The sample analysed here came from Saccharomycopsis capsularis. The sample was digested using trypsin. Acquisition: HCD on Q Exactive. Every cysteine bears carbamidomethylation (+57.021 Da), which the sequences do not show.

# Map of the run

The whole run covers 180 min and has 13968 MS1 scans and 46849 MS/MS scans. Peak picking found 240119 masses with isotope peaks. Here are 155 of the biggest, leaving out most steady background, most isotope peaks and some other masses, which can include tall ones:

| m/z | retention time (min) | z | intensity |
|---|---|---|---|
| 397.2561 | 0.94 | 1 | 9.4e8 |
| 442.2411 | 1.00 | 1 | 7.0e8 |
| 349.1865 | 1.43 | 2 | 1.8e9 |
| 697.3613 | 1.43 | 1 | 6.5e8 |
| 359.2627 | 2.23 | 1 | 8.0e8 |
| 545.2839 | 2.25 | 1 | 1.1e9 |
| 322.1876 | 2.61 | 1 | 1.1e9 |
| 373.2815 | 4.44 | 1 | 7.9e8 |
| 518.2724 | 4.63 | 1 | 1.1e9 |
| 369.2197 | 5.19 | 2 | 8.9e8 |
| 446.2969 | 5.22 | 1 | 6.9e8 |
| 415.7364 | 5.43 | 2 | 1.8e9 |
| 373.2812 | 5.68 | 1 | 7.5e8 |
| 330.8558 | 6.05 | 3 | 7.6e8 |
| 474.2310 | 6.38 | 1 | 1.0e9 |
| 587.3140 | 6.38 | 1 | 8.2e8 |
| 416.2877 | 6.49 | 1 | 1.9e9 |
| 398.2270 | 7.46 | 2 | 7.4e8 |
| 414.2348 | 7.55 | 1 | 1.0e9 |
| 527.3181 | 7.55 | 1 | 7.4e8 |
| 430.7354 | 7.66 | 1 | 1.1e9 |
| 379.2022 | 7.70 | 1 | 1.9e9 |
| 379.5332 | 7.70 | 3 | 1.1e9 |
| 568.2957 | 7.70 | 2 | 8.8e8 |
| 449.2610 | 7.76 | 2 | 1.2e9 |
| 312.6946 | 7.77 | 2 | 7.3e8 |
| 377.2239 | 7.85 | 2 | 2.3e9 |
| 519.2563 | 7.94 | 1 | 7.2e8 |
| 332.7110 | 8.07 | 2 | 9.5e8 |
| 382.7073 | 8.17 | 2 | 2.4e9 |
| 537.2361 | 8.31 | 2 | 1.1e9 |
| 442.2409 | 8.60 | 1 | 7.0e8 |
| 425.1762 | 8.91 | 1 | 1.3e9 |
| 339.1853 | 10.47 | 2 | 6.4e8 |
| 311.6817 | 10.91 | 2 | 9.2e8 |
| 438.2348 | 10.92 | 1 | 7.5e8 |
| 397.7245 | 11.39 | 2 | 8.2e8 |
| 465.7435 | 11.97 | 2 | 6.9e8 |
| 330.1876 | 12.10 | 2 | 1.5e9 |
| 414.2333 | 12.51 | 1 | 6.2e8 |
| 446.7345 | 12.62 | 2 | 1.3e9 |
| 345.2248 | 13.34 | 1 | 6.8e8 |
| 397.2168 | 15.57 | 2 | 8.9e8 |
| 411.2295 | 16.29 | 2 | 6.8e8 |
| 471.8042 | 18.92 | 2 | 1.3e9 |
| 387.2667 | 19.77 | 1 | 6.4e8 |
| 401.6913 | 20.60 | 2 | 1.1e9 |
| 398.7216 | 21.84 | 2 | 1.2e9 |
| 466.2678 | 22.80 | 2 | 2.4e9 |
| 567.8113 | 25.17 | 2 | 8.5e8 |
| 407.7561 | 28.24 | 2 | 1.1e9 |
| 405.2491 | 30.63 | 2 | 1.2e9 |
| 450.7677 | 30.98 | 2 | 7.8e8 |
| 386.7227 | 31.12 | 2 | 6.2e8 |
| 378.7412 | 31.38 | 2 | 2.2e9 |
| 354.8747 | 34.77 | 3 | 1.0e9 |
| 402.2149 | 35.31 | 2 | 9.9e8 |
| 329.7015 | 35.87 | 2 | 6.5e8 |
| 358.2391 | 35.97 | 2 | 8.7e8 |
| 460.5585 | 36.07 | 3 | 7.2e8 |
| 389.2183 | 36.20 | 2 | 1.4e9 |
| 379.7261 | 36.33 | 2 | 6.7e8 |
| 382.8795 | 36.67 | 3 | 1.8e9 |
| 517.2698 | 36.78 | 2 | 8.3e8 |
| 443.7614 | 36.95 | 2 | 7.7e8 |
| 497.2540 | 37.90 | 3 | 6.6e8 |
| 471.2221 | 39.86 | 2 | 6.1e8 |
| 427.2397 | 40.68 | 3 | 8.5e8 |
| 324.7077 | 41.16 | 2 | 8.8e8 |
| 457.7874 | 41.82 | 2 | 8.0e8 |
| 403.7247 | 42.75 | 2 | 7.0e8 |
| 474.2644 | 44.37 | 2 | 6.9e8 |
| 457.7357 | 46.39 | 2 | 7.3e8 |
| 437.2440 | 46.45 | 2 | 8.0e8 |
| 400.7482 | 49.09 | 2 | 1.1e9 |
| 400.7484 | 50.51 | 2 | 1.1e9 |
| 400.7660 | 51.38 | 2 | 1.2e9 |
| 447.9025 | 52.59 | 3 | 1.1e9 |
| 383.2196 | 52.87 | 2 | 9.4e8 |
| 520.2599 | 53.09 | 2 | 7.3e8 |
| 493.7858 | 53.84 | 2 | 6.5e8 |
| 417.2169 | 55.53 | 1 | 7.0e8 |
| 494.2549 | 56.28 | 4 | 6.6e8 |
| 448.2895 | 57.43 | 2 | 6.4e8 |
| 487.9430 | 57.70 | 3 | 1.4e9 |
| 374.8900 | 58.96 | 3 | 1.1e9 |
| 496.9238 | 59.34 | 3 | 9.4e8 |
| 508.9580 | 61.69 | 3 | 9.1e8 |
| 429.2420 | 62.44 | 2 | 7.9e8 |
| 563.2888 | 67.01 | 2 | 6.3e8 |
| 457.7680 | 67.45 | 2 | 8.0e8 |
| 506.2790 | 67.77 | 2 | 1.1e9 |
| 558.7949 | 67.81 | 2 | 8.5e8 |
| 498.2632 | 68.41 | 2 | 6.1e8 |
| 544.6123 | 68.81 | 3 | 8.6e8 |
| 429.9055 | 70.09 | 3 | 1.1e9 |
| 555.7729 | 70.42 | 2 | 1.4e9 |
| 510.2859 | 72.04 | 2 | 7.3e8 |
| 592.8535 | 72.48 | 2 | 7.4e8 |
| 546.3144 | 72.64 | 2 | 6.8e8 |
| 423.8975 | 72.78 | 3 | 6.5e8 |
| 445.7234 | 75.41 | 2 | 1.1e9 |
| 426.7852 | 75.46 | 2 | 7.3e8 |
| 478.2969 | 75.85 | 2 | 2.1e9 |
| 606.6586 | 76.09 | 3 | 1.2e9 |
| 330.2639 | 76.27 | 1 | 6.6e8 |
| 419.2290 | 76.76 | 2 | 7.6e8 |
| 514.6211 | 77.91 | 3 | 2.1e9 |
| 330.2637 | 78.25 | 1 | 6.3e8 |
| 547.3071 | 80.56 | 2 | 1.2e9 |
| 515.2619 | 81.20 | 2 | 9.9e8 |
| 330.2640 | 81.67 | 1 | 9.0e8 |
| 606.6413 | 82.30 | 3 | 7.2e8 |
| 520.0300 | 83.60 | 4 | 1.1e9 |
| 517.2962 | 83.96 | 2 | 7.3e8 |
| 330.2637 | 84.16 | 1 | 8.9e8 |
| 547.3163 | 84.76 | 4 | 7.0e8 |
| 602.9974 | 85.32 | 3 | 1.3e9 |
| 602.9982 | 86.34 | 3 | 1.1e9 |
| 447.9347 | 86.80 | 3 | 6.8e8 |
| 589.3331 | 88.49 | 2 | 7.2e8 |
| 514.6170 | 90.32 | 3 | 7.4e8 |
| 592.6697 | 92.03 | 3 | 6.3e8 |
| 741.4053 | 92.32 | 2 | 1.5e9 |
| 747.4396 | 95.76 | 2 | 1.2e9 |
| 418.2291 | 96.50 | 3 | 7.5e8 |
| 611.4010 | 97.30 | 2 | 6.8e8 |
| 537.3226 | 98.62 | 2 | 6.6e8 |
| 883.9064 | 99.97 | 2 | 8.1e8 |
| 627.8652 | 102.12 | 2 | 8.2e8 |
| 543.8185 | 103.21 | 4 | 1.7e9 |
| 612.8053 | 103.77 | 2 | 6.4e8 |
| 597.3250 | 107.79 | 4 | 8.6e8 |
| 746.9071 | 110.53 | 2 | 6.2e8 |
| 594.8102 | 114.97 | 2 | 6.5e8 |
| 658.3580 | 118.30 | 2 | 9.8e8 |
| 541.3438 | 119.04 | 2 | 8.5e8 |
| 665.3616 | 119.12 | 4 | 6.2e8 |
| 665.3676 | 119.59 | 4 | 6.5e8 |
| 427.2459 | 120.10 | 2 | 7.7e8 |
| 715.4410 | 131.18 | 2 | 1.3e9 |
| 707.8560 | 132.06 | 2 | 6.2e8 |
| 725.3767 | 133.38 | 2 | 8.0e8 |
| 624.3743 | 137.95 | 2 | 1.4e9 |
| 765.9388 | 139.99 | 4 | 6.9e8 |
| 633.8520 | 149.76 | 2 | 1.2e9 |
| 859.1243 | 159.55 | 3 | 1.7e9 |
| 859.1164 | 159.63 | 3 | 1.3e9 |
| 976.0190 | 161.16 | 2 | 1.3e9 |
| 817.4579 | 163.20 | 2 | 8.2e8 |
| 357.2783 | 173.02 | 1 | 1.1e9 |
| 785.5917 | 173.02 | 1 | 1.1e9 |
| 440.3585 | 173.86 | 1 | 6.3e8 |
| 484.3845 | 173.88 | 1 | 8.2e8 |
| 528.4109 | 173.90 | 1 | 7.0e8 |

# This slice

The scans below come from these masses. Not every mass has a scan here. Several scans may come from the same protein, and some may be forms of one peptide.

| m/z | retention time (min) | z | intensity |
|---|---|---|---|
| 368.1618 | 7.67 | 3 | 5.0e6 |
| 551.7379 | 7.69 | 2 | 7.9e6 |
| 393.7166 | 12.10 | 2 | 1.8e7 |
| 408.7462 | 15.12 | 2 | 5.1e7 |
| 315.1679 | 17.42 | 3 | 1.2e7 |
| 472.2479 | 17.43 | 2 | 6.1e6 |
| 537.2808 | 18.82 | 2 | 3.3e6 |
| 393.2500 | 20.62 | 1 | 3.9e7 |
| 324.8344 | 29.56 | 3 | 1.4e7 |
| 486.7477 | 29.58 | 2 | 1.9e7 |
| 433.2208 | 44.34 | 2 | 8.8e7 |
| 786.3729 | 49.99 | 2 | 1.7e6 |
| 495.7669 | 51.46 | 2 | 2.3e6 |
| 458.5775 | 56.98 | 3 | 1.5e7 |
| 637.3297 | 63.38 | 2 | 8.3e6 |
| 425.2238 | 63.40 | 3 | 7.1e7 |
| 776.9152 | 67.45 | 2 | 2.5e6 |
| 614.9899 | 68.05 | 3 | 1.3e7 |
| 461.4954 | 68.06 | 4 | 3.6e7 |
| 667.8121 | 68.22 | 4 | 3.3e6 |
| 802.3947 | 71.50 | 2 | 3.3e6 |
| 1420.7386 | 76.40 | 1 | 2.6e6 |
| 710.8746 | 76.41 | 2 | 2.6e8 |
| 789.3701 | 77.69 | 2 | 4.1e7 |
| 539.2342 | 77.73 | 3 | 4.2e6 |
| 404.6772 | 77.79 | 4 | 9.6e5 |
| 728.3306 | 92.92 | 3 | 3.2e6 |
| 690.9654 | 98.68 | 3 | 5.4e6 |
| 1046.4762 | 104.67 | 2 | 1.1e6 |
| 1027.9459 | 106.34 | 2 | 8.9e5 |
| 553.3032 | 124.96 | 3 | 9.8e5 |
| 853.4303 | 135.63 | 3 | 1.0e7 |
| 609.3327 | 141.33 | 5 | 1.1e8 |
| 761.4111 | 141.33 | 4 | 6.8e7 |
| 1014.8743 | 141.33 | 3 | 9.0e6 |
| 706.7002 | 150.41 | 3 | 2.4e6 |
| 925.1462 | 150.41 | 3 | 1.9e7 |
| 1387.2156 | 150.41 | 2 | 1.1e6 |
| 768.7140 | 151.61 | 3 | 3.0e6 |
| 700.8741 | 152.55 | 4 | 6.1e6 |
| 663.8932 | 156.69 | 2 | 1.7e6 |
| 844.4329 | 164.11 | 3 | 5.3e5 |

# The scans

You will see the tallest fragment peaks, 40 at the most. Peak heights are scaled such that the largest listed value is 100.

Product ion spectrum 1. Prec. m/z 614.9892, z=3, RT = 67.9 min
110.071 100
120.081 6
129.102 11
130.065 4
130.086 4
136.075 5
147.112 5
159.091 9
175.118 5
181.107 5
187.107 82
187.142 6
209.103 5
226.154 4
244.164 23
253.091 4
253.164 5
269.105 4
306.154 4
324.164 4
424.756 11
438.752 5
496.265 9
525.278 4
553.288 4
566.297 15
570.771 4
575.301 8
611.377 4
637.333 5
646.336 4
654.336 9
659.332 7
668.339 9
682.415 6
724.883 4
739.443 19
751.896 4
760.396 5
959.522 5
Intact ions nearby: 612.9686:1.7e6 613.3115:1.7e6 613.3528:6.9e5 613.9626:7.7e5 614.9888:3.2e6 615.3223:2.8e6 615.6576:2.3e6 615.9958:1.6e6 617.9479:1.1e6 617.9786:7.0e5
Marked peaks: 187.107: y(2), 324.164: y(3), 611.377: b(5), 682.415: b(6), 739.443: b(7), 438.752: b(8)^2, 496.265: b(9)^2, 575.301: b(11)^2, 668.339: b(12)^2, 724.883: b(13)^2, 760.396: b(14)^2, 306.154: y(3)-18, 253.164: b(2)-17, 566.297: b(11)-18^2, 659.332: b(12)-18^2, 751.896: b(14)-17^2, 181.107: AH-28 internal, 209.103: AH internal, 253.091: HD internal, 110.071: imm H, 159.091: imm W
Proposed sequence: LREVLAGHDGTWIAHPA
Confidence: 99%
Other candidates: nothing close

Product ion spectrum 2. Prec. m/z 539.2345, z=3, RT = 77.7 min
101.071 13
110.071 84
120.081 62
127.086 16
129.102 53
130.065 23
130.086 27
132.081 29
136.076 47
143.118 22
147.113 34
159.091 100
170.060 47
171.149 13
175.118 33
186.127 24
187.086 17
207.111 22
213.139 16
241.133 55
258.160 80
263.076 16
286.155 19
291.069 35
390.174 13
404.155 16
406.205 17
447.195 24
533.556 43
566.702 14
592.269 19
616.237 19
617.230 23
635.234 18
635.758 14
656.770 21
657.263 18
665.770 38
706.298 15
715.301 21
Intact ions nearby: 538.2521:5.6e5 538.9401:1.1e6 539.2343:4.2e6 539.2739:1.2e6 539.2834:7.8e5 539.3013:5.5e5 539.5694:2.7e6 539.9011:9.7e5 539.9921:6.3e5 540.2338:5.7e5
Marked peaks: 175.118: y(1), 406.205: y(4), 592.269: y(6), 566.702: y(11)^2, 616.237: y(12)^2, 665.770: y(13)^2, 715.301: y(14)^2, 286.155: b(2), 656.770: y(13)-18^2, 657.263: y(13)-17^2, 706.298: y(14)-18^2, 258.160: a(2), 533.556: precursor-17^3, 159.091: imm W
Proposed sequence: WVVVGAENMGEGSSR, carrying a potassium ion in place of a proton (+37.956 Da) at an undetermined site
Confidence: 90%
Other candidates: nothing close

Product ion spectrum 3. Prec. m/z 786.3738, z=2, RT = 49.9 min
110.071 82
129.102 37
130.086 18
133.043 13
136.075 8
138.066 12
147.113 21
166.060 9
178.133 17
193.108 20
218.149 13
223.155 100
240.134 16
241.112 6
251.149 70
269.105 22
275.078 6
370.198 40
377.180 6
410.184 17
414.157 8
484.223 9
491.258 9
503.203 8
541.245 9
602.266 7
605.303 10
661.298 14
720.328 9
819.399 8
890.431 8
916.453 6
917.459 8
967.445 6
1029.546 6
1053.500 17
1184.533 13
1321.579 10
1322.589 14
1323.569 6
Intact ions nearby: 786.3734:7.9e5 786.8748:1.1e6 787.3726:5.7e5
Marked peaks: 147.113: y(1), 218.149: y(2), 491.258: y(4), 605.303: y(5), 720.328: y(6), 819.399: y(7), 890.431: y(8), 1053.500: y(9), 1184.533: y(10), 1321.579: y(11), 661.298: y(11)^2, 251.149: b(2), 377.180: b(6)^2, 967.445: b(8), 484.223: b(8)^2, 541.245: b(9)^2, 129.102: y(1)-18, 130.086: y(1)-17, 370.198: b(3)-18, 223.155: a(2), 241.112: HM-28 internal, 269.105: HM internal, 275.078: NC internal, 503.203: HMYA internal, 110.071: imm H, 133.043: imm C(cam), 136.075: imm Y, 1322.589: y(11) iso1
Proposed sequence: HIHMYAVDNCLAK
Confidence: 99%
Other candidates: nothing close

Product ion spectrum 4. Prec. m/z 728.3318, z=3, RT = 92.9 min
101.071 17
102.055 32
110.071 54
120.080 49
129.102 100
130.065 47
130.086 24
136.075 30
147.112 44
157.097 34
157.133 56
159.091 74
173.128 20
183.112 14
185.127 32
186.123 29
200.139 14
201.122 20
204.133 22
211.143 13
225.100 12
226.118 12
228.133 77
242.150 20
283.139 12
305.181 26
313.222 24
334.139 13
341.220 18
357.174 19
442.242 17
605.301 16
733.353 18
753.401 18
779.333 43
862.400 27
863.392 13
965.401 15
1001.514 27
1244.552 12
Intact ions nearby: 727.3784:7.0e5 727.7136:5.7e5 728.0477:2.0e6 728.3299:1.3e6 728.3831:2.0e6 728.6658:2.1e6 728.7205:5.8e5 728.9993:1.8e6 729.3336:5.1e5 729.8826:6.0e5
Marked peaks: 147.112: y(1), 305.181: y(3), 442.242: y(4), 605.301: y(5), 733.353: y(6), 862.400: y(7), 779.333: b(7), 965.401: b(8), 129.102: y(1)-18, 130.086: y(1)-17, 200.139: y(2)-18, 201.122: y(2)-17, 334.139: GQ[Deamidated]F internal, 357.174: ENL internal, 101.071: imm Q, 102.055: imm E, 110.071: imm H, 120.080: imm F, 136.075: imm Y, 159.091: imm W
Proposed sequence: KMGQ[Deamidated]FADWENLEQYHSAK
Confidence: 80%
Other candidates: nothing close

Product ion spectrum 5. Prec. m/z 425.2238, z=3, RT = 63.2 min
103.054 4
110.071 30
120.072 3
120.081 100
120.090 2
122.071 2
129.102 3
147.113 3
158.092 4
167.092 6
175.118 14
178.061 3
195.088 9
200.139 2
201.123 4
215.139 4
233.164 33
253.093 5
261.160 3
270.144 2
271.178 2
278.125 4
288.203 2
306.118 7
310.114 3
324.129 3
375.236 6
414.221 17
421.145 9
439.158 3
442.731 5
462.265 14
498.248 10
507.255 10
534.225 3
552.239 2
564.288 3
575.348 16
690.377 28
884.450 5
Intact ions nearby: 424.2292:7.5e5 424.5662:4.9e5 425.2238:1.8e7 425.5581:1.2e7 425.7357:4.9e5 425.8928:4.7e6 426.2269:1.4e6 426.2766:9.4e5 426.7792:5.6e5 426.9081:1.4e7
Marked peaks: 175.118: y(1), 288.203: y(2), 375.236: y(3), 462.265: y(4), 575.348: y(5), 690.377: y(6), 414.221: y(7)^2, 884.450: y(8), 442.731: y(8)^2, 507.255: y(9)^2, 261.160: b(2), 158.092: y(1)-17, 271.178: y(2)-17, 498.248: y(9)-18^2, 233.164: a(2), 167.092: GH-28 internal, 195.088: GH internal, 201.123: LS internal, 253.093: HD internal, 306.118: EGH-18 internal, 310.114: GHD internal, 324.129: EGH internal, 439.158: EGHD internal, 110.071: imm H, 120.081: imm F
Proposed sequence: FIEGHDLSSLR
Confidence: 99%
Other candidates: nothing close

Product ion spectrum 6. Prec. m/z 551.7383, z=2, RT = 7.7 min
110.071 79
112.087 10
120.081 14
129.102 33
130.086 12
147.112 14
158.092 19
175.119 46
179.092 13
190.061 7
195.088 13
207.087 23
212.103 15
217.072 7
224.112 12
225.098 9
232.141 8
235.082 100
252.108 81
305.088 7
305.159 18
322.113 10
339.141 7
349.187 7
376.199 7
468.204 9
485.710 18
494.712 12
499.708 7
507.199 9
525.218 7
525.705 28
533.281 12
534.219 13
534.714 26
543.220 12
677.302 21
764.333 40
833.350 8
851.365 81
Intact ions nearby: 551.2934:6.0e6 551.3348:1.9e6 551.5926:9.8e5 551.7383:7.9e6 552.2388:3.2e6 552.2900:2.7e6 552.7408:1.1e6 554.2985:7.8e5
Marked peaks: 175.119: y(1), 232.141: y(2), 507.199: y(4), 677.302: y(6), 764.333: y(7), 851.365: y(8), 494.712: y(9)^2, 252.108: b(2), 339.141: b(3), 158.092: y(1)-17, 833.350: y(8)-18, 485.710: y(9)-18^2, 235.082: b(2)-17, 322.113: b(3)-17, 224.112: a(2), 543.220: precursor-17^2, 207.087: HS-18 internal, 225.098: HS internal, 110.071: imm H, 112.087: imm R-17
Proposed sequence: NHSSGLN[Deamidated]CGR
Confidence: 95%
Other candidates: nothing close

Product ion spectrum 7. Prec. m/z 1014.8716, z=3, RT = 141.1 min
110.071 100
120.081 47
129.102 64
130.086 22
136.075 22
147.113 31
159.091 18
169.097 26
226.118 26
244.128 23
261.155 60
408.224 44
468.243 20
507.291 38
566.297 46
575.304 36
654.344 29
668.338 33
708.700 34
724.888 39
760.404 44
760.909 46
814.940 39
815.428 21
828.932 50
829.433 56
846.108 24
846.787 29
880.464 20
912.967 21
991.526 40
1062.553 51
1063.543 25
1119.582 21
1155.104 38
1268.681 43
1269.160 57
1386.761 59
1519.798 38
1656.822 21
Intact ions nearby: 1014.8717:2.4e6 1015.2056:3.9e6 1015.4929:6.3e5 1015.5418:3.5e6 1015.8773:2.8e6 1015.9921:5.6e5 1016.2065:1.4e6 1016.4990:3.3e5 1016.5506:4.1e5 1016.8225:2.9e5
Compared with scan 1, the neutral mass is about 1199.65 Da heavier. Recurring here: that scan's b(11)^2, b(12)^2, b(13)^2 and b(14)^2. Shifted by that mass: scan 1's y(2) to 1386.761 (y(13) here).
Marked peaks: 147.113: y(1), 261.155: y(2), 408.224: y(3), 507.291: y(4), 1386.761: y(13), 991.526: b(9), 575.304: b(11)^2, 668.338: b(12)^2, 724.888: b(13)^2, 1519.798: b(14), 760.404: b(14)^2, 828.932: b(15)^2, 1062.553: b(20)^2, 129.102: y(1)-18, 130.086: y(1)-17, 244.128: y(2)-17, 566.297: b(11)-18^2, 169.097: PA internal, 468.243: PAIAD internal, 110.071: imm H, 120.081: imm F, 159.091: imm W, 760.909: b(14)^2 iso1, 829.433: b(15)^2 iso1
Proposed sequence: LREVLAGHDGTWIAHPAIADIALDVFNK
Confidence: 90%
Other candidates: nothing close

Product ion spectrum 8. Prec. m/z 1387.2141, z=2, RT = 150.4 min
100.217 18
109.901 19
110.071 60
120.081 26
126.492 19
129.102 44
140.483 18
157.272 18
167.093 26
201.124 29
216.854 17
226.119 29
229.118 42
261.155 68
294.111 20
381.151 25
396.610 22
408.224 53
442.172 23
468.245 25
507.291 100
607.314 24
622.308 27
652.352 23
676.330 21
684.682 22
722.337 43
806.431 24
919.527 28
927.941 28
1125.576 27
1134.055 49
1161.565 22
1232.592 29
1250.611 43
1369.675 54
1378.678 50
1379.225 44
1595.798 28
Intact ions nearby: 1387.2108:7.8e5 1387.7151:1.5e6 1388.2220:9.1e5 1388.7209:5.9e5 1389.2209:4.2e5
Compared with scan 7, this peptide measures about 269.18 Da lighter. Shared peaks include scan 7's y(2), y(3) and y(4). Shifted by that mass: scan 7's b(9) to 722.337 (b(7) here), b(14) to 1250.611 (b(12) here).
Marked peaks: 261.155: y(2), 408.224: y(3), 507.291: y(4), 622.308: y(5), 806.431: y(7), 919.527: y(8), 229.118: b(2), 607.314: b(6), 722.337: b(7), 1250.611: b(12), 1134.055: b(22)^2, 129.102: y(1)-18, 1161.565: b(11)-18, 1232.592: b(12)-18, 1369.675: b(13)-18, 201.124: a(2), 381.151: AGHD internal, 468.245: PAIAD internal, 110.071: imm H, 120.081: imm F
Proposed sequence: EVLAGHDGTWIAHPAIADIALDVFNK
Confidence: 90%
Other candidates: nothing close

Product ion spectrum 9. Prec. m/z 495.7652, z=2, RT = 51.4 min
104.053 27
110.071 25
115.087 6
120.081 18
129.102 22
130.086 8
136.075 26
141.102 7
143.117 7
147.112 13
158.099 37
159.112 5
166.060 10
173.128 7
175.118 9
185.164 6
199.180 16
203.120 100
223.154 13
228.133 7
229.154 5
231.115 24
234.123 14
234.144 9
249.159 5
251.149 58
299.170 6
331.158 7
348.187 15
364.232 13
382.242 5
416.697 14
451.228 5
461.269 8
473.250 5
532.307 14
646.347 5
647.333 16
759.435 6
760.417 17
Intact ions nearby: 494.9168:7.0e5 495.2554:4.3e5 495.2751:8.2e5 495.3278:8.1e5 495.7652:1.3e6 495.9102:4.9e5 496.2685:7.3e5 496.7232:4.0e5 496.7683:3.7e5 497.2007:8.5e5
Marked peaks: 147.112: y(1), 234.144: y(2), 348.187: y(3), 461.269: y(4), 532.307: y(5), 647.333: y(6), 760.417: y(7), 231.115: b(2), 129.102: y(1)-18, 130.086: y(1)-17, 331.158: y(3)-17, 203.120: a(2), 228.133: LN internal, 299.170: ALN internal, 104.053: imm M
Proposed sequence: MVIN[Deamidated]ALNSK
Confidence: 98%
Other candidates: nothing close

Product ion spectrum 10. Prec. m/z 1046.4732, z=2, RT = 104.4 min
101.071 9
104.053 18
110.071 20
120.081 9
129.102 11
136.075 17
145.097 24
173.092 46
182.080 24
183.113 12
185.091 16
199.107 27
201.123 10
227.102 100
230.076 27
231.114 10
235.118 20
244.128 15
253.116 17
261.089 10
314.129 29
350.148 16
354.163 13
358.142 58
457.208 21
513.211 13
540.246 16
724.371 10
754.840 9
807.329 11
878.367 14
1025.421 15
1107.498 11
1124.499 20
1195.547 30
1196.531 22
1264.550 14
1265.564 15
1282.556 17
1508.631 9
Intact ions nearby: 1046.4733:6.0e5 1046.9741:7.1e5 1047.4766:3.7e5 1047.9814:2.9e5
Marked peaks: 182.080: y(1), 253.116: y(2), 354.163: y(3), 230.076: b(2), 807.329: b(8), 878.367: b(9), 1025.421: b(10), 513.211: b(10)^2, 1124.499: b(11), 1195.547: b(12), 1282.556: b(13), 754.840: b(15)^2, 1107.498: b(11)-17, 1264.550: b(13)-18, 1265.564: b(13)-17, 358.142: PEM internal, 457.208: PEMV internal, 104.053: imm M, 110.071: imm H, 120.081: imm F, 136.075: imm Y
Proposed sequence: NDGNPATHAFVASPEMVTAY
Confidence: 99%
Other candidates: nothing close

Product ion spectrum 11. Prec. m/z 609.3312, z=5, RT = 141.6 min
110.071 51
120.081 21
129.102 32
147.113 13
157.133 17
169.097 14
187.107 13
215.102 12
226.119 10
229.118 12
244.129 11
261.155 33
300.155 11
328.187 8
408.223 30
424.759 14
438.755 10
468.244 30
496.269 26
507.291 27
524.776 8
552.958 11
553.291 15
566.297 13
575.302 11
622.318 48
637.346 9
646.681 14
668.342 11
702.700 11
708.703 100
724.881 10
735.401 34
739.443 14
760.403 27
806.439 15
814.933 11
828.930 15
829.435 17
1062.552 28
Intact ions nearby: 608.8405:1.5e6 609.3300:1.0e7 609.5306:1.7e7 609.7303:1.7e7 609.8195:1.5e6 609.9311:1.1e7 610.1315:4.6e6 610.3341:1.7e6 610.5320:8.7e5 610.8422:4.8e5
The same neutral mass as scan 7, at another charge and at about the same time. Shared peaks include scan 7's b(13)^2, b(14)^2, b(15)^2, b(20)^2, y(1), y(2), y(3) and y(4).
Marked peaks: 147.113: y(1), 261.155: y(2), 408.223: y(3), 507.291: y(4), 622.318: y(5), 735.401: y(6), 806.439: y(7), 553.291: y(10)^2, 739.443: b(7), 438.755: b(8)^2, 496.269: b(9)^2, 524.776: b(10)^2, 575.302: b(11)^2, 668.342: b(12)^2, 724.881: b(13)^2, 760.403: b(14)^2, 828.930: b(15)^2, 552.958: b(15)^3, 646.681: b(18)^3, 1062.552: b(20)^2, 708.703: b(20)^3, 129.102: y(1)-18, 244.129: y(2)-17, 566.297: b(11)-18^2, 169.097: PA internal, 187.107: DV-28 internal, 215.102: DV internal, 229.118: EV internal, 300.155: IAD internal, 328.187: LDV internal, 468.244: PAIAD internal, 110.071: imm H, 120.081: imm F, 829.435: b(15)^2 iso1
Proposed sequence: LREVLAGHDGTWIAHPAIADIALDVFNK
Confidence: 99%
Other candidates: nothing close

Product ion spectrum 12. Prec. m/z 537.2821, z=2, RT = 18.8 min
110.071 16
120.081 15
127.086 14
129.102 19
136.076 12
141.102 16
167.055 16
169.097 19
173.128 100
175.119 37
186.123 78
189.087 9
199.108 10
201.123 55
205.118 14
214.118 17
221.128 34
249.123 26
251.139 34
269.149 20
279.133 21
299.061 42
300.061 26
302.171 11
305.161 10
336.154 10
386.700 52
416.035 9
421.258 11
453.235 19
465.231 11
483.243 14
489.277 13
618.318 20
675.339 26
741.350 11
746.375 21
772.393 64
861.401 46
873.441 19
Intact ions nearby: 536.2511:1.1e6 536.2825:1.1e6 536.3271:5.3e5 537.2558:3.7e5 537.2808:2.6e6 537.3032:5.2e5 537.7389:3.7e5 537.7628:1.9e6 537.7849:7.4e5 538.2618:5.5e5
Marked peaks: 175.119: y(1), 618.318: y(5), 675.339: y(6), 772.393: y(7), 386.700: y(7)^2, 873.441: y(8), 201.123: b(2), 302.171: b(3), 173.128: a(2)
Proposed sequence: TVTPGSEQVR
Confidence: 99%
Other candidates: nothing close

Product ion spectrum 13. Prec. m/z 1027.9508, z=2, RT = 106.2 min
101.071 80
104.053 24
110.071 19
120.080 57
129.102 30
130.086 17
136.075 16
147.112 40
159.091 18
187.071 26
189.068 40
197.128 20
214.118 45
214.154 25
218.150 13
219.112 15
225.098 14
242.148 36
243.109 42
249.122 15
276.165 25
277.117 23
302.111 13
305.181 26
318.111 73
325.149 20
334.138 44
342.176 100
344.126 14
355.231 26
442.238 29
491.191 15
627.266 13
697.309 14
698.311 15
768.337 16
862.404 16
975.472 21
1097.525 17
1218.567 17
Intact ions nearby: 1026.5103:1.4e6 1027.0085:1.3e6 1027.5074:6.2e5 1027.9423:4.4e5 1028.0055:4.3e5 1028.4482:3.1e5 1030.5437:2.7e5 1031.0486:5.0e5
Marked peaks: 147.112: y(1), 218.150: y(2), 305.181: y(3), 442.238: y(4), 862.404: y(7), 975.472: y(8), 1218.567: y(10), 189.068: b(2), 318.111: b(3), 129.102: y(1)-18, 130.086: y(1)-17, 334.138: GQ[Deamidated]F internal, 101.071: imm Q, 104.053: imm M, 110.071: imm H, 120.080: imm F, 136.075: imm Y, 159.091: imm W
Proposed sequence: MGQ[Deamidated]FADWENLEQYHSAK
Confidence: 90%
Other candidates: nothing close

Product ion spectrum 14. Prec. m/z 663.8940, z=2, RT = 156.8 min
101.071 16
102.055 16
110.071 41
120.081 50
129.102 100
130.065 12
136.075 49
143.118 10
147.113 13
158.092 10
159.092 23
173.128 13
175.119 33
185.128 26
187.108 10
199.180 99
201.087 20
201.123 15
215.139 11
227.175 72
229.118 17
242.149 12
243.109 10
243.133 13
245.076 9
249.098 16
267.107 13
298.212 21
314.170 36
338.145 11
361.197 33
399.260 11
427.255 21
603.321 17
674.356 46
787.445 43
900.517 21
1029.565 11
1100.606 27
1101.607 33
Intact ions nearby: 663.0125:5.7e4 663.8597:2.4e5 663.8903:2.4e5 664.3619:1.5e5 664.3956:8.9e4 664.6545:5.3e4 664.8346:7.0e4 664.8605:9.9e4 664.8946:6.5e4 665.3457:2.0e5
Marked peaks: 175.119: y(1), 361.197: y(2), 603.321: y(4), 674.356: y(5), 787.445: y(6), 900.517: y(7), 1029.565: y(8), 1100.606: y(9), 227.175: b(2), 298.212: b(3), 427.255: b(4), 158.092: y(1)-17, 199.180: a(2), 399.260: a(4), 185.128: LA internal, 201.087: AE internal, 215.139: EL-28 internal, 243.133: EL internal, 314.170: LAE internal, 102.055: imm E, 159.092: imm W, 1101.607: y(9) iso1
Proposed sequence: ILAELIALEWR
Confidence: 99%
Other candidates: nothing close

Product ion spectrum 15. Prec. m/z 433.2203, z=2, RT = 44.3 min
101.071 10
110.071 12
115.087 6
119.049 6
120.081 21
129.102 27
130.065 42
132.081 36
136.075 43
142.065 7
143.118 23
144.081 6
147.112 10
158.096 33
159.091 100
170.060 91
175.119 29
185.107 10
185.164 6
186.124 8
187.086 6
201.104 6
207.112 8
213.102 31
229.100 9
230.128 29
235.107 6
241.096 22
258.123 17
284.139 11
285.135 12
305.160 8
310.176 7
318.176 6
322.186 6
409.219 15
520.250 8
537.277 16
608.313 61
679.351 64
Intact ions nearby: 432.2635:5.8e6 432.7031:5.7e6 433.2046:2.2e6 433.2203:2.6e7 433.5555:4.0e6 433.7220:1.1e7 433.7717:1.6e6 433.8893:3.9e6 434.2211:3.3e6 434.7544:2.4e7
Marked peaks: 175.119: y(1), 322.186: y(2), 409.219: y(3), 537.277: y(4), 608.313: y(5), 679.351: y(6), 258.123: b(2), 305.160: y(2)-17, 520.250: y(4)-17, 230.128: a(2), 207.112: SF-28 internal, 235.107: SF internal, 101.071: imm Q, 120.081: imm F, 159.091: imm W
Proposed sequence: WAAQSFR
Confidence: 99%
Other candidates: nothing close

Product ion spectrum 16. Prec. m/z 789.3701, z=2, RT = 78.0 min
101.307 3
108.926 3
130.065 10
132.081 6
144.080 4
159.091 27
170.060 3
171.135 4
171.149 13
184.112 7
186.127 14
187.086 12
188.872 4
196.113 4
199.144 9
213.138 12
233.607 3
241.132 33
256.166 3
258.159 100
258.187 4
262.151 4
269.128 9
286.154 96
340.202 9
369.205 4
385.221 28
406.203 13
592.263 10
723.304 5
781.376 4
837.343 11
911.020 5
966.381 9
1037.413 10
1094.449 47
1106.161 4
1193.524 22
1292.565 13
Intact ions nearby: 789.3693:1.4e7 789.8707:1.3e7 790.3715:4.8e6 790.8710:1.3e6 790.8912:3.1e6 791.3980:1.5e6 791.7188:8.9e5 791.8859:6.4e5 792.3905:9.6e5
Relative to scan 2, this peptide measures about 37.96 Da lighter. Shared peaks include scan 2's b(2), y(4) and y(6).
Marked peaks: 262.151: y(2), 406.203: y(4), 592.263: y(6), 723.304: y(7), 837.343: y(8), 966.381: y(9), 1037.413: y(10), 1094.449: y(11), 1193.524: y(12), 1292.565: y(13), 286.154: b(2), 385.221: b(3), 258.159: a(2), 171.149: VV-28 internal, 199.144: VV internal, 256.166: VVG internal, 159.091: imm W
Proposed sequence: WVVVGAENMGEGSSR
Confidence: 99%
Other candidates: nothing close

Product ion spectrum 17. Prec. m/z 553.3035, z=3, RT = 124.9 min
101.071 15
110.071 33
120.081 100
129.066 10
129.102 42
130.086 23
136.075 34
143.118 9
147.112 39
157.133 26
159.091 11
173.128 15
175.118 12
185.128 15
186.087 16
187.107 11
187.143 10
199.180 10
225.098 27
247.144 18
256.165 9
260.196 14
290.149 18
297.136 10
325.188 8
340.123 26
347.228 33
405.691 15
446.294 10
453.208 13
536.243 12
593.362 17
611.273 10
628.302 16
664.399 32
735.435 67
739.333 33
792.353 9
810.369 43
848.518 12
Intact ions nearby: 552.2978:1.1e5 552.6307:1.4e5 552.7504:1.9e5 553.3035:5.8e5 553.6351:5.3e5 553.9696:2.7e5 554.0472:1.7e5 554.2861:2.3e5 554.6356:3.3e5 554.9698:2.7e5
Marked peaks: 147.112: y(1), 260.196: y(2), 664.399: y(6), 735.435: y(7), 848.518: y(8), 225.098: b(2), 340.123: b(3), 453.208: b(4), 611.273: b(6), 739.333: b(7), 810.369: b(8), 405.691: b(8)^2, 129.102: y(1)-18, 130.086: y(1)-17, 536.243: b(5)-18, 297.136: b(6)-18^2, 792.353: b(8)-18, 157.133: AI-28 internal, 185.128: AI internal, 186.087: GQ internal, 247.144: FV internal, 256.165: AIA internal, 101.071: imm Q, 110.071: imm H, 120.081: imm F
Proposed sequence: SHDLTGQAIASFVALK
Confidence: 99%
Other candidates: nothing close

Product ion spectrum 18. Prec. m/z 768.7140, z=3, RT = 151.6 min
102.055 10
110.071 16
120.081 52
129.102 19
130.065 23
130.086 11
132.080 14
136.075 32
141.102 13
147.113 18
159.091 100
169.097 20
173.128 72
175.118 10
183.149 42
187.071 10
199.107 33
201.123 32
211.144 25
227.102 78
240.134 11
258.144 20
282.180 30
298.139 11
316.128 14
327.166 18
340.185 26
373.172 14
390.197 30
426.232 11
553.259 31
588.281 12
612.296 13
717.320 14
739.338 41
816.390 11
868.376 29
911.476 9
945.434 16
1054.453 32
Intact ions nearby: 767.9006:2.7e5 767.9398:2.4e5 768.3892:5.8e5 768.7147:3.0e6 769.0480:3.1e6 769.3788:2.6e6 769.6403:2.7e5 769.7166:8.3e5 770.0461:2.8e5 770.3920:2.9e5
Marked peaks: 147.113: y(1), 390.197: y(3), 553.259: y(4), 739.338: y(5), 868.376: y(6), 1054.453: y(7), 201.123: b(2), 258.144: b(3), 911.476: b(10), 129.102: y(1)-18, 130.086: y(1)-17, 373.172: y(3)-17, 240.134: b(3)-18, 327.166: b(4)-18, 426.232: b(5)-18, 612.296: b(7)-18, 173.128: a(2), 141.102: AP-28 internal, 169.097: AP internal, 183.149: PI-28 internal, 187.071: GE internal, 199.107: EP-28 internal, 211.144: PI internal, 227.102: EP internal, 282.180: PIA internal, 298.139: APE internal, 316.128: WE internal, 340.185: EPI internal, 102.055: imm E, 136.075: imm Y, 159.091: imm W
Proposed sequence: SLGSVGEPIAPEIWEWYNEK
Confidence: 90%
Other candidates: nothing close

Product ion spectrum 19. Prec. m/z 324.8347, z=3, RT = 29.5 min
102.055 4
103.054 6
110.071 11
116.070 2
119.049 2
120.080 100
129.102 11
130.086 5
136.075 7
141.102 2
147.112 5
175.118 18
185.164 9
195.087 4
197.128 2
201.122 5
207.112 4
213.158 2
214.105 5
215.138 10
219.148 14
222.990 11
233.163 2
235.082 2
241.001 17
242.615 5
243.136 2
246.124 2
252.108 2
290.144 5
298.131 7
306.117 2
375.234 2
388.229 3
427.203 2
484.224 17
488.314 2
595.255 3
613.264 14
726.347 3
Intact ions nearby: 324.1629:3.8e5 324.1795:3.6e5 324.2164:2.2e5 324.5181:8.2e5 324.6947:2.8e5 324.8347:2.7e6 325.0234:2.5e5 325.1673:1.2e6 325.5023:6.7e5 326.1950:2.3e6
Marked peaks: 175.118: y(1), 290.144: y(2), 427.203: y(3), 214.105: y(3)^2, 484.224: y(4), 242.615: y(4)^2, 613.264: y(5), 726.347: y(6), 595.255: y(5)-18, 298.131: y(5)-18^2, 219.148: a(2), 185.164: VL-28 internal, 195.087: GH internal, 213.158: VL internal, 102.055: imm E, 110.071: imm H, 120.080: imm F
Proposed sequence: FVLEGHDR
Confidence: 99%
Other candidates: nothing close

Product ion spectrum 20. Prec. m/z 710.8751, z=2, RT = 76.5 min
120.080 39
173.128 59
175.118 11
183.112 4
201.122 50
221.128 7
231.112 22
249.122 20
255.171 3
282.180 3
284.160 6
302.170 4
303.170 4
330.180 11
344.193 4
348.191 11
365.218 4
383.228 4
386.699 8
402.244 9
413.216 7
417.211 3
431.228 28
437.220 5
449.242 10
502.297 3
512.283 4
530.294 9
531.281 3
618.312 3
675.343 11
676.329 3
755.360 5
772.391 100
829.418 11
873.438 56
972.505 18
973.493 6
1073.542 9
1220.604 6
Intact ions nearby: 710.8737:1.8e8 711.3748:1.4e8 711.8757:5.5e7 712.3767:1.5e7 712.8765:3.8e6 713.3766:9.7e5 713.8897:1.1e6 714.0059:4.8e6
Compared with scan 12, the neutral mass is about 347.19 Da heavier. Recurring here: scan 12's y(1), y(5), y(6), y(7), y(7)^2 and y(8).
Marked peaks: 175.118: y(1), 402.244: y(3), 531.281: y(4), 618.312: y(5), 675.343: y(6), 772.391: y(7), 386.699: y(7)^2, 873.438: y(8), 437.220: y(8)^2, 972.505: y(9), 1073.542: y(10), 1220.604: y(11), 201.122: b(2), 348.191: b(3), 449.242: b(4), 755.360: y(7)-17, 183.112: b(2)-18, 330.180: b(3)-18, 431.228: b(4)-18, 530.294: b(5)-18, 173.128: a(2), 221.128: FT-28 internal, 231.112: FT-18 internal, 249.122: FT internal, 284.160: TVT-18 internal, 302.170: TVT internal, 120.080: imm F
Proposed sequence: SIFTVTPGSEQVR
Confidence: 99%
Other candidates: nothing close

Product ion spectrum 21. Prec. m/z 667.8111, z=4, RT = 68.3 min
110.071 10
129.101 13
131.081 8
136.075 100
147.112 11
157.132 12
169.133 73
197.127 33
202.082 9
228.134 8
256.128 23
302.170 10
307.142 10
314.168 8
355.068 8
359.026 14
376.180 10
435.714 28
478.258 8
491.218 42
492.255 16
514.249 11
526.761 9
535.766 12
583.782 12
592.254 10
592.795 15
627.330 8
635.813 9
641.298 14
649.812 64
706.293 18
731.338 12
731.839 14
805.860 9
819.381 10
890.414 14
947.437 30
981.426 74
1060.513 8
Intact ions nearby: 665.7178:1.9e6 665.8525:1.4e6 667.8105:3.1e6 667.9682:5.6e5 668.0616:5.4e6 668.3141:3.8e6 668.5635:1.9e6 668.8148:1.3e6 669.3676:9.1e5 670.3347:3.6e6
Marked peaks: 147.112: y(1), 376.180: y(3), 592.254: y(5), 706.293: y(6), 819.381: y(7), 890.414: y(8), 947.437: y(9), 1060.513: y(10), 514.249: b(4), 627.330: b(5), 314.168: b(5)^2, 435.714: b(7)^2, 492.255: b(8)^2, 535.766: b(9)^2, 592.795: b(10)^2, 649.812: b(11)^2, 731.338: b(12)^2, 129.101: y(1)-18, 526.761: b(9)-18^2, 583.782: b(10)-18^2, 641.298: b(11)-17^2, 202.082: SN internal, 228.134: IN internal, 110.071: imm H, 136.075: imm Y, 731.839: b(12)^2 iso1
Proposed sequence: YRGHLQN[Deamidated]ISNNYM[Oxidation]IGAINSENDK
Confidence: 65%
Other candidates: YRGHLQ[Deamidated]NISNNYM[Oxidation]IGAINSENDK - 35%

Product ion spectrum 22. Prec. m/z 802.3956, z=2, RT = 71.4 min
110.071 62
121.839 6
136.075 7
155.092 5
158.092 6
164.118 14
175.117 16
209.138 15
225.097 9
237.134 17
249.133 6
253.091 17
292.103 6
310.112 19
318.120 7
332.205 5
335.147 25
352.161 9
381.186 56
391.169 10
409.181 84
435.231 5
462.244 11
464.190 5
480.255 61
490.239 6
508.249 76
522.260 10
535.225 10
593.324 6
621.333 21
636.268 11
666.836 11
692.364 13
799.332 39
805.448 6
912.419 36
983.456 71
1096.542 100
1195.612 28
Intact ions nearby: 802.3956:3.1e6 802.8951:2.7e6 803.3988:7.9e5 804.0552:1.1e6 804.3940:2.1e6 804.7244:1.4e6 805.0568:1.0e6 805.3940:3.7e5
Marked peaks: 175.117: y(1), 335.147: y(2), 464.190: y(3), 535.225: y(4), 636.268: y(5), 799.332: y(6), 912.419: y(7), 983.456: y(8), 1096.542: y(9), 1195.612: y(10), 666.836: y(11)^2, 409.181: b(4), 508.249: b(5), 621.333: b(6), 692.364: b(7), 805.448: b(8), 158.092: y(1)-17, 318.120: y(2)-17, 391.169: b(4)-18, 490.239: b(5)-18, 381.186: a(4), 480.255: a(5), 209.138: HV-28 internal, 225.097: DH-28 internal, 237.134: HV internal, 253.091: DH internal, 310.112: GDH internal, 352.161: DHV internal, 110.071: imm H, 136.075: imm Y
Proposed sequence: VGDHVIALYTAECR
Confidence: 99%
Other candidates: nothing close

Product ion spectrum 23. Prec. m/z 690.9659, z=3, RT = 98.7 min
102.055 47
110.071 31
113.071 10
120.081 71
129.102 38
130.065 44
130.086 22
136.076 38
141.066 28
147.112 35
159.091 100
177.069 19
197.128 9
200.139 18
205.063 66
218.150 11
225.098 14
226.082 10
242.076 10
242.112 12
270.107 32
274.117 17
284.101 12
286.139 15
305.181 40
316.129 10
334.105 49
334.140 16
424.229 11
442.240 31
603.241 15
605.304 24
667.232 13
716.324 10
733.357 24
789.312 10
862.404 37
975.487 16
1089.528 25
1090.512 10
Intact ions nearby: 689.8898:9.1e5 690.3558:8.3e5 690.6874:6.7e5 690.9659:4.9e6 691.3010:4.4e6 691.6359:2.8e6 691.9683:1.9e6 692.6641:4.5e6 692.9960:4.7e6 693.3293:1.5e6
Relative to scan 13, the neutral mass is about 15.99 Da heavier. The peaks in common include that scan's y(1), y(2), y(3), y(4), y(7) and y(8). Shifted by that mass: scan 13's b(2) to 205.063, b(3) to 334.105.
Marked peaks: 147.112: y(1), 218.150: y(2), 305.181: y(3), 442.240: y(4), 605.304: y(5), 733.357: y(6), 862.404: y(7), 975.487: y(8), 1089.528: y(9), 205.063: b(2), 334.105: b(3), 667.232: b(6), 129.102: y(1)-18, 130.086: y(1)-17, 200.139: y(2)-18, 424.229: y(4)-18, 141.066: b(2)-64, 270.107: b(3)-64, 603.241: b(6)-64, 177.069: a(2), 225.098: HS internal, 316.129: WE internal, 334.140: GQ[Deamidated]F internal, 102.055: imm E, 110.071: imm H, 120.081: imm F, 136.076: imm Y, 159.091: imm W
Proposed sequence: M[Oxidation]GQ[Deamidated]FADWENLEQYHSAK
Confidence: 98%
Other candidates: nothing close

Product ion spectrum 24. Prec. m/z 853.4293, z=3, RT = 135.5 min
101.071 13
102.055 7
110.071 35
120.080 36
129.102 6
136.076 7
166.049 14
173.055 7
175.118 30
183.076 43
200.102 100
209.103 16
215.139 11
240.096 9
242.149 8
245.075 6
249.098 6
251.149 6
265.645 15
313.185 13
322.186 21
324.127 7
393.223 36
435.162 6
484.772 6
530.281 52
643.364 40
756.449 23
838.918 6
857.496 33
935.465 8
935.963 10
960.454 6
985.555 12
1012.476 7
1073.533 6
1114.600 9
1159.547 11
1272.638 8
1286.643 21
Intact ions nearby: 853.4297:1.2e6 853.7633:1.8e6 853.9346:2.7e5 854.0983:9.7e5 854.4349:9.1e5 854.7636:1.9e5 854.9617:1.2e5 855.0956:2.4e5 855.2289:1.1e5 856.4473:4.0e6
Marked peaks: none made
Proposed sequence: no peptide assigned

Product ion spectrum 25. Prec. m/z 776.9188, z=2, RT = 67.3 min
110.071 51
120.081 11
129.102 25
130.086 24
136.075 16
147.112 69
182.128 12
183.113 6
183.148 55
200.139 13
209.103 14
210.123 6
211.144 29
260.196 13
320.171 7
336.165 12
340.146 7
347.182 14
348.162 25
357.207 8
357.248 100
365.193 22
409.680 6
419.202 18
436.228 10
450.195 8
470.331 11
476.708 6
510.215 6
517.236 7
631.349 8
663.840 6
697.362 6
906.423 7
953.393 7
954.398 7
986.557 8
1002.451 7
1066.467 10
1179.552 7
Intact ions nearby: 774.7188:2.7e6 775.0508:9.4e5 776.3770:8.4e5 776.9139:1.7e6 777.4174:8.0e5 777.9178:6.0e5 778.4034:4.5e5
Marked peaks: 147.112: y(1), 260.196: y(2), 357.248: y(3), 470.331: y(4), 986.557: y(10), 365.193: b(3), 436.228: b(4), 450.195: b(9)^2, 129.102: y(1)-18, 130.086: y(1)-17, 210.123: b(2)-18, 347.182: b(3)-18, 348.162: b(3)-17, 419.202: b(4)-17, 906.423: b(10)-64, 953.393: b(10)-17, 476.708: b(10)-18^2, 1066.467: b(11)-17, 1179.552: b(12)-17, 200.139: a(2), 183.148: IP-28 internal, 209.103: HA internal, 211.144: IP internal, 110.071: imm H, 954.398: b(10)-17 iso1
Proposed sequence: QVHAMGGM[Oxidation]AALIPIK
Confidence: 80%
Other candidates: QVHAM[Oxidation]GGMAALIPIK - 20%

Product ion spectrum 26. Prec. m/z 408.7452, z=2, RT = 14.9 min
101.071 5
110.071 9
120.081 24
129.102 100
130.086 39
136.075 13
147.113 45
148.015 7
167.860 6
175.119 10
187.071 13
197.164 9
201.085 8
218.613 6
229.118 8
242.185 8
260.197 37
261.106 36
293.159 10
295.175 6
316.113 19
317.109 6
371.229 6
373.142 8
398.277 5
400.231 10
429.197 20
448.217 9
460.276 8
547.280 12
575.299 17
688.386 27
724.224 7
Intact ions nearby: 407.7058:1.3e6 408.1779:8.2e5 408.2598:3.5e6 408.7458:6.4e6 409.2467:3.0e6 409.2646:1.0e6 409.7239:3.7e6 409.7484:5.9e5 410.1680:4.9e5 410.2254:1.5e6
Marked peaks: 147.113: y(1), 260.197: y(2), 460.276: y(4), 575.299: y(5), 688.386: y(6), 242.185: b(2), 129.102: y(1)-18, 130.086: y(1)-17, 371.229: y(3)-18, 400.231: precursor-17^2, 316.113: DAE internal, 429.197: LDAE internal
Proposed sequence: KLDAEIK
Confidence: 98%
Other candidates: nothing close

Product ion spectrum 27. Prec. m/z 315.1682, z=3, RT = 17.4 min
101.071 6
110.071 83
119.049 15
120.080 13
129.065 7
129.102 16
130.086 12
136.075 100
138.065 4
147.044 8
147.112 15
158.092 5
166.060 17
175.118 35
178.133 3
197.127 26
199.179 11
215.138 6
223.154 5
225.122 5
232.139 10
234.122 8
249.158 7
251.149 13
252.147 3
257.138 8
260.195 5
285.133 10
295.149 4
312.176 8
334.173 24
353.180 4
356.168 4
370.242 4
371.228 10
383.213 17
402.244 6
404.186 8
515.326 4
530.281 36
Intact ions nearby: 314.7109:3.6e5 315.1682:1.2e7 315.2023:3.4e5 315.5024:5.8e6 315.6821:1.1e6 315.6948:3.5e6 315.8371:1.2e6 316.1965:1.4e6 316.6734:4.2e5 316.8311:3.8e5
Marked peaks: 175.118: y(1), 312.176: y(2), 383.213: y(3), 530.281: y(4), 334.173: y(5)^2, 158.092: y(1)-17, 295.149: y(2)-17, 249.158: a(2), 223.154: IH-28 internal, 251.149: IH internal, 257.138: HF-28 internal, 285.133: HF internal, 356.168: HFA internal, 110.071: imm H, 120.080: imm F, 136.075: imm Y
Proposed sequence: YIHFAHR
Confidence: 99%
Other candidates: nothing close

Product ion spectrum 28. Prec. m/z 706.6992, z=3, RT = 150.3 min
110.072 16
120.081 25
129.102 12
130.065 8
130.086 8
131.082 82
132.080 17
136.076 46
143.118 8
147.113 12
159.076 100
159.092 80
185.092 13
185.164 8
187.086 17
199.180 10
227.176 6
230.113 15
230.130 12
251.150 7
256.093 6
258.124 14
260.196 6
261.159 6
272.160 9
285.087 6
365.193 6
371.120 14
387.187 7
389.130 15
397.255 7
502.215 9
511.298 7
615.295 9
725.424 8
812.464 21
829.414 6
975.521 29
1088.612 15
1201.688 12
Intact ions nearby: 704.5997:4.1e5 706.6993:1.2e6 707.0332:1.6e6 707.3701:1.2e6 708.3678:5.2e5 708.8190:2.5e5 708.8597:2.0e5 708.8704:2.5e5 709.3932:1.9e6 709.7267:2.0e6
Marked peaks: 147.113: y(1), 260.196: y(2), 397.255: y(3), 511.298: y(4), 725.424: y(6), 812.464: y(7), 975.521: y(8), 1088.612: y(9), 1201.688: y(10), 159.076: b(2), 230.113: b(3), 129.102: y(1)-18, 130.086: y(1)-17, 131.082: a(2), 199.180: LL-28 internal, 227.176: LL internal, 230.130: AW-28 internal, 251.150: HI internal, 258.124: AW internal, 365.193: LNH internal, 387.187: ETGV internal, 110.072: imm H, 136.076: imm Y, 159.092: imm W
Proposed sequence: SAAWDETGVLLYSTLNHIK
Confidence: 99%
Other candidates: nothing close

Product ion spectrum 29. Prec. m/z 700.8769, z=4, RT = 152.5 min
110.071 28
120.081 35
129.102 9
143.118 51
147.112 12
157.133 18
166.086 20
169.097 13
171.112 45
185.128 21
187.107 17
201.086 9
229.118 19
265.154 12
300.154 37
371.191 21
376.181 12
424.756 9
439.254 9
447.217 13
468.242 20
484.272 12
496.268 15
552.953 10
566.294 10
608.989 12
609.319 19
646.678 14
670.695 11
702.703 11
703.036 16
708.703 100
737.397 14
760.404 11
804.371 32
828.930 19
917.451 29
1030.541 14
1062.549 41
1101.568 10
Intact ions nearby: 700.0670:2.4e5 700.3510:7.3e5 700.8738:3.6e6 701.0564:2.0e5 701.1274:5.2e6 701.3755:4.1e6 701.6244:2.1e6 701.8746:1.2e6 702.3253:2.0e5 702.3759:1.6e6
Relative to scan 7, the neutral mass is about 242.11 Da lighter. The peaks in common include that scan's b(14)^2, b(15)^2 and b(20)^2.
Marked peaks: 166.086: y(1), 265.154: y(2), 496.268: b(9)^2, 760.404: b(14)^2, 828.930: b(15)^2, 552.953: b(15)^3, 608.989: b(17)^3, 646.678: b(18)^3, 1062.549: b(20)^2, 708.703: b(20)^3, 1030.541: b(10)-18, 566.294: b(11)-18^2, 157.133: LA-28 internal, 169.097: PA internal, 185.128: LA internal, 229.118: EV internal, 300.154: IAD internal, 371.191: AIAD internal, 468.242: PAIAD internal, 110.071: imm H, 120.081: imm F, 609.319: b(17)^3 iso1
Proposed sequence: LREVLAGHDGTWIAHPAIADIALDVF
Confidence: 90%
Other candidates: nothing close

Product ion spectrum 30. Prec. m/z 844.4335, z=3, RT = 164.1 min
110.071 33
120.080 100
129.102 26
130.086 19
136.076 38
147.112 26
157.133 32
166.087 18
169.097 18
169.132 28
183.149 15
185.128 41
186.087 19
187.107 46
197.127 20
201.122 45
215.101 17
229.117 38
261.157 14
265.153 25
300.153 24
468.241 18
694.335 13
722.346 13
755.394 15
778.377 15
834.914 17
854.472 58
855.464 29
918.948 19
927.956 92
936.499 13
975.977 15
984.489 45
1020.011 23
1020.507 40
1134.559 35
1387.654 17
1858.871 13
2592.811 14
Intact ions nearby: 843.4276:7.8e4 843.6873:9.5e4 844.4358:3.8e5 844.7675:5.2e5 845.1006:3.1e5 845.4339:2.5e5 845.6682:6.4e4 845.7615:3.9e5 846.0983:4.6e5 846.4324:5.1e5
Compared with scan 8, the neutral mass is about 242.13 Da lighter. Recurring here: that scan's b(2) and b(7). Moved by the same mass: that scan's y(3) to 166.087 (y(1) here), y(4) to 265.153 (y(2) here).
Marked peaks: 166.087: y(1), 265.153: y(2), 229.117: b(2), 722.346: b(7), 1387.654: b(13), 694.335: b(13)^2, 778.377: b(15)^2, 834.914: b(16)^2, 927.956: b(18)^2, 984.489: b(19)^2, 1020.011: b(20)^2, 918.948: b(18)-18^2, 201.122: a(2), 157.133: LA-28 internal, 169.097: PA internal, 185.128: LA internal, 187.107: DV-28 internal, 215.101: DV internal, 300.153: IAD internal, 468.241: PAIAD internal, 110.071: imm H, 120.080: imm F, 1020.507: b(20)^2 iso1
Proposed sequence: EVLAGHDGTWIAHPAIADIALDVF
Confidence: 90%
Other candidates: nothing close

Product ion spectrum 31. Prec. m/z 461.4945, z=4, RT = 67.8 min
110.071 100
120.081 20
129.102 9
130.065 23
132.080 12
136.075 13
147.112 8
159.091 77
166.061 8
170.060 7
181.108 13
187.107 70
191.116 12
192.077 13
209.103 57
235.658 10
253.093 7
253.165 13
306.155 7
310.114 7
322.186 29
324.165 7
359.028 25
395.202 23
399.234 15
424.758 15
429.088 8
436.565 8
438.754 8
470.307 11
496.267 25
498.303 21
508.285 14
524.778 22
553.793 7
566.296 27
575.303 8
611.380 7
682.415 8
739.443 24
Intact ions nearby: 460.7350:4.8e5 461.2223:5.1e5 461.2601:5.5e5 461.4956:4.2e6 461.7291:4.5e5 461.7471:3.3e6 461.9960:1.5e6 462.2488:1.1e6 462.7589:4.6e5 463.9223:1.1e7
Same neutral mass as scan 1, at another charge and at about the same time. Recurring here: scan 1's b(5), b(7), b(8)^2, b(9)^2, b(11)^2, y(2) and y(3).
Marked peaks: 187.107: y(2), 324.165: y(3), 395.202: y(4), 508.285: y(5), 399.234: b(3), 498.303: b(4), 611.380: b(5), 739.443: b(7), 438.754: b(8)^2, 496.267: b(9)^2, 524.778: b(10)^2, 575.303: b(11)^2, 306.155: y(3)-18, 253.165: b(2)-17, 191.116: b(3)-18^2, 566.296: b(11)-18^2, 470.307: a(4), 181.108: AH-28 internal, 209.103: AH internal, 253.093: HD internal, 310.114: GHD internal, 322.186: IAH internal, 110.071: imm H, 159.091: imm W
Proposed sequence: LREVLAGHDGTWIAHPA
Confidence: 99%
Other candidates: nothing close

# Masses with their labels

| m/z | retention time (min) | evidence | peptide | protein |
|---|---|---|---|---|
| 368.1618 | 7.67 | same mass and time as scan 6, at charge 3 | NHSSGLN[Deamidated]CGR | Malate synthase (A0AAV5QMI8) |
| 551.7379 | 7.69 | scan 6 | NHSSGLN[Deamidated]CGR | Malate synthase (A0AAV5QMI8) |
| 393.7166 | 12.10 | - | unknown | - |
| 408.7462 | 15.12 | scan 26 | KLDAEIK | 5-methyltetrahydropteroyltriglutamate--homocysteine S-methyltransferase (A0AAV5QT74) |
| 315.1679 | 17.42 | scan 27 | YIHFAHR | homocitrate synthase (A0AAV5QDG0) |
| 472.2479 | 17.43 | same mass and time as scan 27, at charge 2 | YIHFAHR | homocitrate synthase (A0AAV5QDG0) |
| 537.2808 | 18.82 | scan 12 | TVTPGSEQVR | Aconitate hydratase, mitochondrial (A0AAV5QMB7) |
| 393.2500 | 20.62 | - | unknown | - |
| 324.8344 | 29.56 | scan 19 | FVLEGHDR | Coatomer subunit alpha (A0AAV5QF46) |
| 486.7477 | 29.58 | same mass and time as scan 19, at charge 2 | FVLEGHDR | Coatomer subunit alpha (A0AAV5QF46) |
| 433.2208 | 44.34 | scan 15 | WAAQSFR | 5-methyltetrahydropteroyltriglutamate--homocysteine S-methyltransferase (A0AAV5QT74) |
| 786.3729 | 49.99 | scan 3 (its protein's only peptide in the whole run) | HIHMYAVDNCLAK | UDP-N-acetylglucosamine diphosphorylase (A0AAV5QT81) (rests on one peptide) |
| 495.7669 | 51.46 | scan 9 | MVIN[Deamidated]ALNSK | Malate synthase (A0AAV5QMI8) |
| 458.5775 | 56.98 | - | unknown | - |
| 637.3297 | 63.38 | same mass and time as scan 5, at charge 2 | FIEGHDLSSLR | Acetyl-coenzyme A synthetase (A0AAV5QWG8) |
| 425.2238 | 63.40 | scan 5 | FIEGHDLSSLR | Acetyl-coenzyme A synthetase (A0AAV5QWG8) |
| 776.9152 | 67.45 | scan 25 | QVHAMGGM[Oxidation]AALIPIK (site uncertain) | Malate synthase (A0AAV5QMI8) |
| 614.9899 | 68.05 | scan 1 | LREVLAGHDGTWIAHPA | Malate synthase (A0AAV5QMI8) |
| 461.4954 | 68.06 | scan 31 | LREVLAGHDGTWIAHPA | Malate synthase (A0AAV5QMI8) |
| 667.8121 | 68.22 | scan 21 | YRGHLQN[Deamidated]ISNNYM[Oxidation]IGAINSENDK (site uncertain) | Aconitate hydratase, mitochondrial (A0AAV5QMB7) |
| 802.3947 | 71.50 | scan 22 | VGDHVIALYTAECR | S-(hydroxymethyl)glutathione dehydrogenase (A0AAV5QGK2) |
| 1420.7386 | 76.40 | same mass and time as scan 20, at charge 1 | SIFTVTPGSEQVR | Aconitate hydratase, mitochondrial (A0AAV5QMB7) |
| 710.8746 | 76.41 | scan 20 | SIFTVTPGSEQVR | Aconitate hydratase, mitochondrial (A0AAV5QMB7) |
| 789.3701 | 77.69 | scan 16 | WVVVGAENMGEGSSR | Aconitate hydratase, mitochondrial (A0AAV5QMB7) |
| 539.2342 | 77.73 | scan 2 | WVVVGAENMGEGSSR + a potassium ion in place of a proton (+37.956 Da) (site open) | Aconitate hydratase, mitochondrial (A0AAV5QMB7) |
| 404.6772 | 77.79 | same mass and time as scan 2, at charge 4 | WVVVGAENMGEGSSR and a potassium ion in place of a proton (+37.956 Da), position not fixed by the fragments | Aconitate hydratase, mitochondrial (A0AAV5QMB7) |
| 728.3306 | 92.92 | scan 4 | KMGQ[Deamidated]FADWENLEQYHSAK (uncertain) | TauD/TfdA-like domain-containing protein (A0AAV5QT99), if the peptide is right |
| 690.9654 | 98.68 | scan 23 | M[Oxidation]GQ[Deamidated]FADWENLEQYHSAK | TauD/TfdA-like domain-containing protein (A0AAV5QT99) |
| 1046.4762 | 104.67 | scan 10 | NDGNPATHAFVASPEMVTAY | Aconitate hydratase, mitochondrial (A0AAV5QMB7) |
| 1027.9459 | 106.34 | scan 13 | MGQ[Deamidated]FADWENLEQYHSAK | TauD/TfdA-like domain-containing protein (A0AAV5QT99) |
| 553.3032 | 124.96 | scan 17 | SHDLTGQAIASFVALK | Acetyl-coenzyme A synthetase (A0AAV5QWG8) |
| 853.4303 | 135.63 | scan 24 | unknown | - |
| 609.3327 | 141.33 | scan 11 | LREVLAGHDGTWIAHPAIADIALDVFNK | Malate synthase (A0AAV5QMI8) |
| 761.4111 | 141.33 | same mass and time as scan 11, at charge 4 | LREVLAGHDGTWIAHPAIADIALDVFNK | Malate synthase (A0AAV5QMI8) |
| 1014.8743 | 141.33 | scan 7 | LREVLAGHDGTWIAHPAIADIALDVFNK | Malate synthase (A0AAV5QMI8) |
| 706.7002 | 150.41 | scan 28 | SAAWDETGVLLYSTLNHIK | Coatomer subunit alpha (A0AAV5QF46) |
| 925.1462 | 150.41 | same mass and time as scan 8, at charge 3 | EVLAGHDGTWIAHPAIADIALDVFNK | Malate synthase (A0AAV5QMI8) |
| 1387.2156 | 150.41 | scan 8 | EVLAGHDGTWIAHPAIADIALDVFNK | Malate synthase (A0AAV5QMI8) |
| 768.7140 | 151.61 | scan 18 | SLGSVGEPIAPEIWEWYNEK | Acetyl-coenzyme A synthetase (A0AAV5QWG8) |
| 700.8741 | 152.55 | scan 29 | LREVLAGHDGTWIAHPAIADIALDVF | Malate synthase (A0AAV5QMI8) |
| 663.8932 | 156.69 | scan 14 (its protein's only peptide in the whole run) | ILAELIALEWR | ATP synthase complex assembly protein (A0AAV5QRB7) (rests on one peptide) |
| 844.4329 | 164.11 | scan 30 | EVLAGHDGTWIAHPAIADIALDVF | Malate synthase (A0AAV5QMI8) |

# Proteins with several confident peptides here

- Scans 1, 6, 7, 8, 9, 11, 25, 29, 30 and 31: 8 peptides of Malate synthase (DASC09_033180, A0AAV5QMI8, Saccharomycopsis crataegensis). These scans cover residues 107-115, 275-284, 331-345 and 363-390 of its 554 residues.
- Scans 2, 10, 12, 16, 20 and 21: 5 peptides of Aconitate hydratase, mitochondrial (DASC09_030410, A0AAV5QMB7, Saccharomycopsis crataegensis). These scans cover residues 414-426, 482-501, 608-630 and 659-673 of its 784 residues.
- Scans 5, 17 and 18: 3 peptides of Acetyl-coenzyme A synthetase (DASC09_062050, A0AAV5QWG8, Saccharomycopsis crataegensis). These scans cover residues 383-413 and 565-580 of its 667 residues.
- Scans 15 and 26: 2 peptides of 5-methyltetrahydropteroyltriglutamate--homocysteine S-methyltransferase (DASC09_046730, A0AAV5QT74, Saccharomycopsis crataegensis). These scans cover residues 345-351 and 632-638 of its 765 residues.
- Scans 19 and 28: 2 peptides of Coatomer subunit alpha (DASC09_006760, A0AAV5QF46, Saccharomycopsis crataegensis). These scans cover residues 211-218 and 547-565 of its 1207 residues.